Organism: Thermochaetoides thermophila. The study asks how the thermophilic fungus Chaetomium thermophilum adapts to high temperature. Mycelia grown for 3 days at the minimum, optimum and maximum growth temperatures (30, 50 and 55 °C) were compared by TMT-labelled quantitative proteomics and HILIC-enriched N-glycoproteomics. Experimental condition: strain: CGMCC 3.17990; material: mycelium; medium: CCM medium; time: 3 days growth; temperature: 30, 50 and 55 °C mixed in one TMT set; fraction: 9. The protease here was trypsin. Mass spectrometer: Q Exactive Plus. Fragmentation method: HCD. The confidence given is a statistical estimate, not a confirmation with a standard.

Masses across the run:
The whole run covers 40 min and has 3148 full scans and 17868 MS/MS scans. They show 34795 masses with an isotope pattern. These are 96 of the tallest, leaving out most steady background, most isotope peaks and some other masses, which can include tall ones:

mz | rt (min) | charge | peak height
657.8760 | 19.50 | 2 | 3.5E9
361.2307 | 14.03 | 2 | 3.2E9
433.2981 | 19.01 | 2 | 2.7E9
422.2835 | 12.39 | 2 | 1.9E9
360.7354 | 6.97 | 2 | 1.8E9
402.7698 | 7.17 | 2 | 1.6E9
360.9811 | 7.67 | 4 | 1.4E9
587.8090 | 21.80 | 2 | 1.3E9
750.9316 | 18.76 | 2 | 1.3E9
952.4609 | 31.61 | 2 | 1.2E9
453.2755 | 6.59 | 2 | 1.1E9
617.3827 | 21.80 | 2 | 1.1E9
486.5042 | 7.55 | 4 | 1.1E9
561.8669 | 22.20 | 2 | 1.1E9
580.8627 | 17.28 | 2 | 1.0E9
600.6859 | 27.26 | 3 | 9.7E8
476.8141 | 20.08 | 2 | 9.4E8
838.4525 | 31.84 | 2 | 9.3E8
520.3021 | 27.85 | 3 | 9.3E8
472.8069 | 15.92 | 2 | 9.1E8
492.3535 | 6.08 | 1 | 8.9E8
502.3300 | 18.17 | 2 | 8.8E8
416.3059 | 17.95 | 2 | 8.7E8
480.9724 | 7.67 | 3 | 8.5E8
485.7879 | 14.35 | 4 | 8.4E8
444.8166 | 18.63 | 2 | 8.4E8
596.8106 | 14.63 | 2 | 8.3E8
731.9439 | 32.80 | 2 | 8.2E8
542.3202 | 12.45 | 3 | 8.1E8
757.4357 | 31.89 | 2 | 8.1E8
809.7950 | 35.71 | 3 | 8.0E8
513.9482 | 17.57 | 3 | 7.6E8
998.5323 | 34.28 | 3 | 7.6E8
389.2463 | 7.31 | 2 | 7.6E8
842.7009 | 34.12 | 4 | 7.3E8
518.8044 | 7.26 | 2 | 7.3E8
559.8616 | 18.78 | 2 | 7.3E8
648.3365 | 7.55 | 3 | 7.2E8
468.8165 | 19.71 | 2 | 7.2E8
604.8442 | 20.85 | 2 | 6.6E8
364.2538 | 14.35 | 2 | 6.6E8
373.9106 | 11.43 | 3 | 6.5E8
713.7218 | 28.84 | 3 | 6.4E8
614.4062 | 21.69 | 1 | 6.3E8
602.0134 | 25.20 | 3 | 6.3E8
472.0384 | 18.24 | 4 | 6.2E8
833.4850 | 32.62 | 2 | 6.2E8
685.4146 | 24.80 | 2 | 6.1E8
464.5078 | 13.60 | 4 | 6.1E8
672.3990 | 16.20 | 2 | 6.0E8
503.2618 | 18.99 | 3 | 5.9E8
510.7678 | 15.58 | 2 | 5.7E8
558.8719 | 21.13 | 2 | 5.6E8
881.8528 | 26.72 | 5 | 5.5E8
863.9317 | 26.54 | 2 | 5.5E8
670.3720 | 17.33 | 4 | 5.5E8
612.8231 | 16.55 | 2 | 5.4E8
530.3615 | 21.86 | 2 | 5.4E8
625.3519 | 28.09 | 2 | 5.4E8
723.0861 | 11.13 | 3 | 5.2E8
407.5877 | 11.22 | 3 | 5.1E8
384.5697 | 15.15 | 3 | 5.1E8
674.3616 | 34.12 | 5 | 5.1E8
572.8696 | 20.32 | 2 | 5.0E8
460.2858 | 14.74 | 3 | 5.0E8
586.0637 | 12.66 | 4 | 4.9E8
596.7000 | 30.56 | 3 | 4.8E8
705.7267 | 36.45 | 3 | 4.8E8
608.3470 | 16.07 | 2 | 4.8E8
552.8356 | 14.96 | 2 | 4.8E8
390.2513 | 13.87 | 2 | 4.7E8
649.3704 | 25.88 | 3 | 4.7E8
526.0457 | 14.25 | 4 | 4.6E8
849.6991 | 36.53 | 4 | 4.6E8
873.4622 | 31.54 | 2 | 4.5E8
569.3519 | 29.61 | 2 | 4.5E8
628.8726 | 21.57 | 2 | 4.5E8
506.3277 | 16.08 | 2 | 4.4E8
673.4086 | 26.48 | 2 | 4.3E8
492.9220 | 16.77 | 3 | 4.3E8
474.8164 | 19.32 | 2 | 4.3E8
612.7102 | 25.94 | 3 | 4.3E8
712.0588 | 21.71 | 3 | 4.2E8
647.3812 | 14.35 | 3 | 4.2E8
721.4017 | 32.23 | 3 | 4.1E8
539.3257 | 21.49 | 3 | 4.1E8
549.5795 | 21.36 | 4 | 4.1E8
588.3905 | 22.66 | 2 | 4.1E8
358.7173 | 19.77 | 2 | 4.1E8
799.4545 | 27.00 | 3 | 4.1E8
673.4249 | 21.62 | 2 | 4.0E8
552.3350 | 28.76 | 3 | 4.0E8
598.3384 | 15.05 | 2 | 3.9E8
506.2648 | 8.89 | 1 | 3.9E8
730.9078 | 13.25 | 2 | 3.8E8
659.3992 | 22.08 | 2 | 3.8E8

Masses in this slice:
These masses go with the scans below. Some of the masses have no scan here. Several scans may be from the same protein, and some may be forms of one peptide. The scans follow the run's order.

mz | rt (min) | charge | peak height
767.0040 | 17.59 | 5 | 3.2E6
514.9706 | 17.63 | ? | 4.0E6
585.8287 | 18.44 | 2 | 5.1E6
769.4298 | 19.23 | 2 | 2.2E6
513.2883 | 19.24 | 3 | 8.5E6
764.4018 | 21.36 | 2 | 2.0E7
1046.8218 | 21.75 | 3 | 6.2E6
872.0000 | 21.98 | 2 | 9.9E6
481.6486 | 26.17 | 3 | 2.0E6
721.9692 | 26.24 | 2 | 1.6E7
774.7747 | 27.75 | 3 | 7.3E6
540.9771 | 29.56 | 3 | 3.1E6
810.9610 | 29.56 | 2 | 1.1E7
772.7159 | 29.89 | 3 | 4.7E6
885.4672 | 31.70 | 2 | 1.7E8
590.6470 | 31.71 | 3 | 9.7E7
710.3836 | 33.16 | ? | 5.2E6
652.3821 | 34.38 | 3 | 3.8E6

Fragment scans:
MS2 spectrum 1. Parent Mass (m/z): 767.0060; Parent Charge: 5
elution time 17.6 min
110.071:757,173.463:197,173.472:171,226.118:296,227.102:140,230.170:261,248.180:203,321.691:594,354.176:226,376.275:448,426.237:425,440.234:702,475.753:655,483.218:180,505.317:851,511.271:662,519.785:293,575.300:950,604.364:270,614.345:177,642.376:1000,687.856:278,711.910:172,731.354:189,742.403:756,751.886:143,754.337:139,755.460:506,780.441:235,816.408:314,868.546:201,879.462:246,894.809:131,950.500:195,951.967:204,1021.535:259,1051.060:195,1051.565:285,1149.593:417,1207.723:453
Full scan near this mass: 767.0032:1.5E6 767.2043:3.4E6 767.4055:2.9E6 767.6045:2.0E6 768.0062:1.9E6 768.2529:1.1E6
Rank 1: [TMT6plex]-QQQQHAAQPQQEVGDLQQHSQPELLLHEK[TMT6plex] (99%)
Fragment matches: 376.28 (y1 +K[TMT6plex]) | 505.32 (y2 +E) | 642.38 (y3 +H) | 321.69 (y3++) | 755.46 (y4 +L) | 868.55 (y5 +L) | 1207.72 (y8 +PEL) | 604.36 (y8++) | 711.91 (y10++ +SQ) | 780.44 (y11++ +H) | 1051.06 (y16++) | 894.81 (y21+++) | 614.35 (b3 +[TMT6plex]-QQQ) | 742.40 (b4 +Q) | 879.46 (b5 +H) | 440.23 (b5++) | 950.50 (b6 +A) | 475.75 (b6++) | 1021.54 (b7 +A) | 511.27 (b7++) | 1149.59 (b8 +Q) | 575.30 (b8++) | 687.86 (b10++ +PQ) | 751.89 (b11++ +Q) | 816.41 (b12++ +E) | 951.97 (b15++ +VGD) | 226.12 (QP internal) | 227.10 (PE internal) | 354.18 (QPQ internal) | 483.22 (PQQE internal) | 110.07 (imm H) | 230.17 (tag ion) | 1051.57 (y16++ 13C)

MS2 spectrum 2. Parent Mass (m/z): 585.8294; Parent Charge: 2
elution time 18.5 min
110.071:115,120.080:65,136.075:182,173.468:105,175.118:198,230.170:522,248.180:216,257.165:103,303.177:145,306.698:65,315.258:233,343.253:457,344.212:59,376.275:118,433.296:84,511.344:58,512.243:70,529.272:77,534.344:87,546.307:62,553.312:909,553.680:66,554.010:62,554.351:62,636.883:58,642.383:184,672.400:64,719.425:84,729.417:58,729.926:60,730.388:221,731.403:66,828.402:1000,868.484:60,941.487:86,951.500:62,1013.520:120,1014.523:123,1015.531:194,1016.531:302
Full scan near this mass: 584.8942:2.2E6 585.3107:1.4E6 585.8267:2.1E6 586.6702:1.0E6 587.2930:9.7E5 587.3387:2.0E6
Rank 1: [TMT6plex]-LPAMPEGAR (99%)
Fragment matches: 175.12 (y1 +R) | 303.18 (y3 +GA) | 529.27 (y5 +PE) | 828.40 (y8 +PAM) | 343.25 (b1 +[TMT6plex]-L) | 511.34 (b3 +PA) | 642.38 (b4 +M) | 868.48 (b6 +PE) | 512.24 (y5-NH3) | 315.26 (a1) | 230.17 (tag ion)

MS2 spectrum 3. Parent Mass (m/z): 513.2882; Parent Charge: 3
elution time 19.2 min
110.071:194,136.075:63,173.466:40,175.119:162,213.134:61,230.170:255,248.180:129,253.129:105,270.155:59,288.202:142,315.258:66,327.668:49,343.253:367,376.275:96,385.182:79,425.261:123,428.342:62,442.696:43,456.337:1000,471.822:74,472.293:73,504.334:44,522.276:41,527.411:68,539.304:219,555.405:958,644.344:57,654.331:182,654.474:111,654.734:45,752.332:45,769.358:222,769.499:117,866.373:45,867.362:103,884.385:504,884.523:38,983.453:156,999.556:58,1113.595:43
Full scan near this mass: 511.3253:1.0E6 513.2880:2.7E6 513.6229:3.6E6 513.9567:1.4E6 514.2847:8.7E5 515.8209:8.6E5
Rank 1: [TMT6plex]-LIVVDDDNHLR (99%)
Fragment matches: 175.12 (y1 +R) | 288.20 (y2 +L) | 425.26 (y3 +H) | 213.13 (y3++) | 539.30 (y4 +N) | 270.16 (y4++) | 654.33 (y5 +D) | 327.67 (y5++) | 769.36 (y6 +D) | 385.18 (y6++) | 884.39 (y7 +D) | 442.70 (y7++) | 983.45 (y8 +V) | 343.25 (b1 +[TMT6plex]-L) | 456.34 (b2 +I) | 555.41 (b3 +V) | 654.47 (b4 +V) | 769.50 (b5 +D) | 884.52 (b6 +D) | 999.56 (b7 +D) | 1113.60 (b8 +N) | 522.28 (y4-NH3) | 752.33 (y6-NH3) | 866.37 (y7-H2O) | 867.36 (y7-NH3) | 315.26 (a1) | 428.34 (a2) | 527.41 (a3) | 110.07 (imm H) | 230.17 (tag ion)

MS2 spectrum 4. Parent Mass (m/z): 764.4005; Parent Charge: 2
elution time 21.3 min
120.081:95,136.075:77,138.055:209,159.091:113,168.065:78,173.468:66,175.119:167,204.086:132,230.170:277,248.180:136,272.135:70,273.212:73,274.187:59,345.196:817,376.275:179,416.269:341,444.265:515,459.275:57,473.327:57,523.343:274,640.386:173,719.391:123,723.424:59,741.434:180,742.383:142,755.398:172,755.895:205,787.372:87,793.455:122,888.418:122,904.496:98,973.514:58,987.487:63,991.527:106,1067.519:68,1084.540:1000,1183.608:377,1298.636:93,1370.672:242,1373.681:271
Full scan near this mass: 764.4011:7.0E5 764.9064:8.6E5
Rank 1: [TMT6plex]-DVPVTYSFTNR (99%)
Fragment matches: 175.12 (y1 +R) | 787.37 (y6) | 888.42 (y7 +T) | 987.49 (y8 +V) | 1084.54 (y9 +P) | 1183.61 (y10 +V) | 345.20 (b1 +[TMT6plex]-D) | 444.27 (b2 +V) | 640.39 (b4 +PV) | 741.43 (b5 +T) | 904.50 (b6 +Y) | 991.53 (b7 +S) | 272.14 (y2-NH3) | 1067.52 (y9-NH3) | 723.42 (b5-H2O) | 973.51 (b7-H2O) | 416.27 (a2) | 755.40 (precursor-H2O++) | 755.90 (precursor-NH3++) | 120.08 (imm F) | 136.08 (imm Y) | 230.17 (tag ion)

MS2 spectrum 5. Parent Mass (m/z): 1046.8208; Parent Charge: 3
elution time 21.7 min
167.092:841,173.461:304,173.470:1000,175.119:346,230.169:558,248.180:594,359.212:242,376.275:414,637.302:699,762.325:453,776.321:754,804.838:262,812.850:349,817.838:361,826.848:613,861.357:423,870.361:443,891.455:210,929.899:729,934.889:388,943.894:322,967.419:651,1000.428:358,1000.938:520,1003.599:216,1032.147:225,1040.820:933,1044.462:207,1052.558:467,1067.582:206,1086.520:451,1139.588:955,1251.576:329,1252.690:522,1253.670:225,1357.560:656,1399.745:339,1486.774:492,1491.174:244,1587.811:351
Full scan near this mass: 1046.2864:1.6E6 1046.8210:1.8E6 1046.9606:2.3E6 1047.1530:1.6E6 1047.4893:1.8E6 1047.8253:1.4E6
Rank 1: [TMT6plex]-EYDTNDSSSEH[Carbamidomethyl]TSFLSSTTSVTSTLR (40%)
Fragment matches: 175.12 (y1 +R) | 1052.56 (y10) | 1139.59 (y11 +S) | 1399.75 (y13 +FL) | 1486.77 (y14 +S) | 1587.81 (y15 +T) | 891.46 (y16++ +H[Carbamidomethyl]) | 1086.52 (y20++) | 1251.58 (y23++ +TND) | 359.21 (b1 +[TMT6plex]-E) | 637.30 (b3 +YD) | 967.42 (b6 +TND) | 1357.56 (b10) | 776.32 (b11++ +H[Carbamidomethyl]) | 826.85 (b12++ +T) | 870.36 (b13++ +S) | 943.89 (b14++ +F) | 1000.43 (b15++ +L) | 817.84 (b12-H2O++) | 861.36 (b13-H2O++) | 934.89 (b14-H2O++) | 1040.82 (precursor-H2O+++) | 230.17 (tag ion) | 1000.94 (b15++ 13C)

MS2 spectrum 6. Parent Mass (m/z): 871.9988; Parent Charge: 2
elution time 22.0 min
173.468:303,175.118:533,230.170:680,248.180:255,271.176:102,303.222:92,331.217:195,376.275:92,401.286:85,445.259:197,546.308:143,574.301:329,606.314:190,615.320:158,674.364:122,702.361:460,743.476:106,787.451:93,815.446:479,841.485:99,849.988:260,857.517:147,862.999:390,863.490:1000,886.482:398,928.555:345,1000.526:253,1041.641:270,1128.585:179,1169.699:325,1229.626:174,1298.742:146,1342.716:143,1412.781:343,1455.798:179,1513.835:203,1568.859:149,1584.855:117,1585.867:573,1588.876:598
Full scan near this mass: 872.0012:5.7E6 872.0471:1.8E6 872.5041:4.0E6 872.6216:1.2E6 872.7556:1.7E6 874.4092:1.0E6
Rank 1: [TMT6plex]-TNEQLANQTLLIR (99%)
Fragment matches: 175.12 (y1 +R) | 401.29 (y3 +LI) | 743.48 (y6 +QTL) | 857.52 (y7 +N) | 928.56 (y8 +A) | 1041.64 (y9 +L) | 1169.70 (y10 +Q) | 1298.74 (y11 +E) | 1412.78 (y12 +N) | 331.22 (b1 +[TMT6plex]-T) | 445.26 (b2 +N) | 574.30 (b3 +E) | 702.36 (b4 +Q) | 815.45 (b5 +L) | 886.48 (b6 +A) | 1000.53 (b7 +N) | 1128.59 (b8 +Q) | 1229.63 (b9 +T) | 1342.72 (b10 +L) | 1455.80 (b11 +L) | 271.18 (y2-NH3) | 303.22 (a1) | 546.31 (a3) | 674.36 (a4) | 787.45 (a5) | 863.00 (precursor-H2O++) | 863.49 (precursor-NH3++) | 230.17 (tag ion)

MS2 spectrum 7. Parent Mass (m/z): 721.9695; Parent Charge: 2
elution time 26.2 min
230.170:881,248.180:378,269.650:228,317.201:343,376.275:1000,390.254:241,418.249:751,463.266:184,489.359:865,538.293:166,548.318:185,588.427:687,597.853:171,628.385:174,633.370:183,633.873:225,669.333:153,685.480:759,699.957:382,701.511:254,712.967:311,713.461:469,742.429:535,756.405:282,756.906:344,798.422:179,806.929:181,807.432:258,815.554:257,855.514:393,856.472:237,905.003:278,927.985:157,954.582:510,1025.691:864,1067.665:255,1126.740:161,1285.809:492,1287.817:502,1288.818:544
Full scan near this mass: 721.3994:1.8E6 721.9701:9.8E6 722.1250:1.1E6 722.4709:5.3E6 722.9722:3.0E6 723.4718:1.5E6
Rank 1: [TMT6plex]-STPLNIVIK[TMT6plex] (99%)
Fragment matches: 376.28 (y1 +K[TMT6plex]) | 489.36 (y2 +I) | 588.43 (y3 +V) | 701.51 (y4 +I) | 815.55 (y5 +N) | 1025.69 (y7 +PL) | 1126.74 (y8 +T) | 317.20 (b1 +[TMT6plex]-S) | 418.25 (b2 +T) | 628.39 (b4 +PL) | 742.43 (b5 +N) | 855.51 (b6 +I) | 954.58 (b7 +V) | 1067.67 (b8 +I) | 390.25 (a2) | 712.97 (precursor-H2O++) | 713.46 (precursor-NH3++) | 230.17 (tag ion)

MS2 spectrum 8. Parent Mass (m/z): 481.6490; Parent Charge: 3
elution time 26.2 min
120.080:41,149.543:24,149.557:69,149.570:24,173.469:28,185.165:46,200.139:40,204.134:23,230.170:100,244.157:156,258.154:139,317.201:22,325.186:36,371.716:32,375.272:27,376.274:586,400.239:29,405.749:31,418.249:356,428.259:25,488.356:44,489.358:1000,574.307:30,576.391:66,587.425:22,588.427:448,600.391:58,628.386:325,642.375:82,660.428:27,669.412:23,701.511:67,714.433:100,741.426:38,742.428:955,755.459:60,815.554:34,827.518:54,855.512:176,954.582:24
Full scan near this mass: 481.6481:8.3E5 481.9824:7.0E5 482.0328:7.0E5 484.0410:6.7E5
Same neutral mass as scan 7, in a different charge state and at about the same time. The peaks in common include that scan's b5, b6, b7, y1, y2, y3, y4 and y5.
Rank 1: [TMT6plex]-STPLNIVIK[TMT6plex] (99%)
Fragment matches: 376.27 (y1 +K[TMT6plex]) | 489.36 (y2 +I) | 588.43 (y3 +V) | 701.51 (y4 +I) | 815.55 (y5 +N) | 317.20 (b1 +[TMT6plex]-S) | 418.25 (b2 +T) | 628.39 (b4 +PL) | 742.43 (b5 +N) | 855.51 (b6 +I) | 954.58 (b7 +V) | 400.24 (b2-H2O) | 600.39 (a4) | 714.43 (a5) | 827.52 (a6) | 325.19 (PLN internal) | 230.17 (tag ion)

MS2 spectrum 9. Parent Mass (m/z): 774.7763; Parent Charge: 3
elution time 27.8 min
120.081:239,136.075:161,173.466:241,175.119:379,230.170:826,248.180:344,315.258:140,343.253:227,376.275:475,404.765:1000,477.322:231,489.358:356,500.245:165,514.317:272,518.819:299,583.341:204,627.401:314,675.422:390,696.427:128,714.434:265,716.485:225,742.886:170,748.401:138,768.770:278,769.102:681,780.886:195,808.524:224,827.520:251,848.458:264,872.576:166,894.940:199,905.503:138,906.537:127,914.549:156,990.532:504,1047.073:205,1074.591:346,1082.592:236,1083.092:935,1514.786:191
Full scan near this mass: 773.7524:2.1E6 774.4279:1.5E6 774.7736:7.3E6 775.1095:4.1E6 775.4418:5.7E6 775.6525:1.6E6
Rank 1: [TMT6plex]-LGNISLSNEELDYLK[TMT6plex]R (90%)
Fragment matches: 175.12 (y1 +R) | 808.52 (y4 +YLK[TMT6plex]) | 404.77 (y4++) | 518.82 (y6++ +LD) | 583.34 (y7++ +E) | 748.40 (y10++ +SNE) | 848.46 (y12++ +SL) | 990.53 (y15++ +GNI) | 343.25 (b1 +[TMT6plex]-L) | 514.32 (b3 +GN) | 627.40 (b4 +I) | 714.43 (b5 +S) | 827.52 (b6 +L) | 914.55 (b7 +S) | 1514.79 (b12) | 1074.59 (b15++ +YLK[TMT6plex]) | 696.43 (b5-H2O) | 315.26 (a1) | 768.77 (precursor-H2O+++) | 769.10 (precursor-NH3+++) | 136.08 (imm Y) | 230.17 (tag ion)

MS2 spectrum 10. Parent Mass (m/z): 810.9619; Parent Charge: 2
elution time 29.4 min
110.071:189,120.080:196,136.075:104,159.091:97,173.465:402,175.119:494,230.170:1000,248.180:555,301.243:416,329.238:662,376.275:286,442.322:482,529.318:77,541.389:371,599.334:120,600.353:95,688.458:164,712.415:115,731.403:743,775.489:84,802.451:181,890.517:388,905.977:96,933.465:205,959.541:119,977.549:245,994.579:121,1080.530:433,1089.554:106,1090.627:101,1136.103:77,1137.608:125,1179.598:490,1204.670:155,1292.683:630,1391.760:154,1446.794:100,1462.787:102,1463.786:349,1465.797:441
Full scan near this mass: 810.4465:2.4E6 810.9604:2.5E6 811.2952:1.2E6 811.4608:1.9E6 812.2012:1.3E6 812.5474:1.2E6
Rank 1: [TMT6plex]-VIVFSDSLNIER (99%)
Fragment matches: 175.12 (y1 +R) | 731.40 (y6) | 933.47 (y8 +SD) | 1080.53 (y9 +F) | 1179.60 (y10 +V) | 1292.68 (y11 +I) | 329.24 (b1 +[TMT6plex]-V) | 442.32 (b2 +I) | 541.39 (b3 +V) | 688.46 (b4 +F) | 775.49 (b5 +S) | 890.52 (b6 +D) | 977.55 (b7 +S) | 1090.63 (b8 +L) | 1204.67 (b9 +N) | 1446.79 (b11 +IE) | 959.54 (b7-H2O) | 301.24 (a1) | 802.45 (precursor-NH3++) | 120.08 (imm F) | 230.17 (tag ion)

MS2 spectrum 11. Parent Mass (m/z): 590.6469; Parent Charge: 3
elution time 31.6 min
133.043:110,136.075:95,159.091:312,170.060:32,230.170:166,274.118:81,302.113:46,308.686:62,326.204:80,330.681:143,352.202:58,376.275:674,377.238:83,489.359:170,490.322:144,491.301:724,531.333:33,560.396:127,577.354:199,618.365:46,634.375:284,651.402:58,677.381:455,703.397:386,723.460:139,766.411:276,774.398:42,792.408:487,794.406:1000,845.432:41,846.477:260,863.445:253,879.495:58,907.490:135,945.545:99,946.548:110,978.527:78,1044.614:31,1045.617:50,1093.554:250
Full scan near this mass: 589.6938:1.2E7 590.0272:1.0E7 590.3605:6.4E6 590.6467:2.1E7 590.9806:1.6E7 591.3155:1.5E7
Rank 1: [TMT6plex]-FLSGC[Carbamidomethyl]IADWDK[TMT6plex] (99%)
Fragment matches: 376.28 (y1 +K[TMT6plex]) | 491.30 (y2 +D) | 677.38 (y3 +W) | 792.41 (y4 +D) | 863.45 (y5 +A) | 377.24 (b1 +[TMT6plex]-F) | 490.32 (b2 +L) | 577.35 (b3 +S) | 634.38 (b4 +G) | 794.41 (b5 +C[Carbamidomethyl]) | 907.49 (b6 +I) | 978.53 (b7 +A) | 1093.55 (b8 +D) | 330.68 (y3-NH3++) | 774.40 (y4-H2O) | 845.43 (y5-H2O) | 766.41 (a5) | 879.50 (a6) | 274.12 (DW-CO internal) | 302.11 (DW internal) | 133.04 (imm C(cam)) | 159.09 (imm W) | 230.17 (tag ion)

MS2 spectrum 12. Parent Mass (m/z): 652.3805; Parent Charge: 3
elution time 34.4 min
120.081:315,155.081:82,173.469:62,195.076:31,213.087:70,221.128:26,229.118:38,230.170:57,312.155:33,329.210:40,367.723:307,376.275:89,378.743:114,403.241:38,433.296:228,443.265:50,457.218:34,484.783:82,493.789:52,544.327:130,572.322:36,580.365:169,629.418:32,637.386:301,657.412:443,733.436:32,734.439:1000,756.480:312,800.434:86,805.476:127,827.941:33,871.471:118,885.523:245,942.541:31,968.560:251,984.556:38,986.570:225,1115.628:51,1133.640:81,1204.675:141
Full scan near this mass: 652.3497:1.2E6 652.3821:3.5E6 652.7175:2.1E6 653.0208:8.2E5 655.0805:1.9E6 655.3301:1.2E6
Rank 1: unassigned

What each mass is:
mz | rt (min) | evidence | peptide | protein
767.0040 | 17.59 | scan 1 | [TMT6plex]-QQQQHAAQPQQEVGDLQQHSQPELLLHEK[TMT6plex] | SANT SWI3, ADA2, N-coR and TFIIIB'' DNA-binding domain-containing protein (G0S124)
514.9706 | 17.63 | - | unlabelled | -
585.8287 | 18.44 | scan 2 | [TMT6plex]-LPAMPEGAR | 1,3-beta-glucanosyltransferase (G0S6S8)
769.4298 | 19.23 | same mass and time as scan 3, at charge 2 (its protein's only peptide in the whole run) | [TMT6plex]-LIVVDDDNHLR | CBS domain-containing protein (G0S7V5) (rests on one peptide)
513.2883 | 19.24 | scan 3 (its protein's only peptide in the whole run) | [TMT6plex]-LIVVDDDNHLR | CBS domain-containing protein (G0S7V5) (rests on one peptide)
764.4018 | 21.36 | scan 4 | [TMT6plex]-DVPVTYSFTNR | nicotinate phosphoribosyltransferase (G0SCT6)
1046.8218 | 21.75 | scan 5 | [TMT6plex]-EYDTNDSSSEH[Carbamidomethyl]TSFLSSTTSVTSTLR (only a guess) | Methyltransferase-like protein (G0S816), if the peptide is right
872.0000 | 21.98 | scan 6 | [TMT6plex]-TNEQLANQTLLIR | SANT SWI3, ADA2, N-coR and TFIIIB'' DNA-binding domain-containing protein (G0S124)
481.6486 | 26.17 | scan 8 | [TMT6plex]-STPLNIVIK[TMT6plex] | nicotinate phosphoribosyltransferase (G0SCT6)
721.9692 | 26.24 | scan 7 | [TMT6plex]-STPLNIVIK[TMT6plex] | nicotinate phosphoribosyltransferase (G0SCT6)
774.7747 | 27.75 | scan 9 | [TMT6plex]-LGNISLSNEELDYLK[TMT6plex]R | nicotinate phosphoribosyltransferase (G0SCT6)
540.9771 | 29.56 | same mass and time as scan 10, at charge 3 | [TMT6plex]-VIVFSDSLNIER | nicotinate phosphoribosyltransferase (G0SCT6)
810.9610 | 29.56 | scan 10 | [TMT6plex]-VIVFSDSLNIER | nicotinate phosphoribosyltransferase (G0SCT6)
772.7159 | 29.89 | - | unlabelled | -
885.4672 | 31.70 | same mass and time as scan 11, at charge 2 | [TMT6plex]-FLSGC[Carbamidomethyl]IADWDK[TMT6plex] | Methyltransferase-like protein (G0S816)
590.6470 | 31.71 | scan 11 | [TMT6plex]-FLSGC[Carbamidomethyl]IADWDK[TMT6plex] | Methyltransferase-like protein (G0S816)
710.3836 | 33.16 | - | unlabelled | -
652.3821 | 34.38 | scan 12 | unlabelled | -

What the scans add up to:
- Scans 1 and 6: 2 peptides of SANT SWI3, ADA2, N-coR and TFIIIB'' DNA-binding domain-containing protein (CTHT_0012090, G0S124, Chaetomium thermophilum). These scans cover residues 29-57 and 310-322 of its 831 residues.
- Scans 4, 7, 8, 9 and 10: 4 peptides of nicotinate phosphoribosyltransferase (CTHT_0058370, G0SCT6, Chaetomium thermophilum). These scans cover residues 36-46, 67-82, 370-381 and 417-425 of its 484 residues.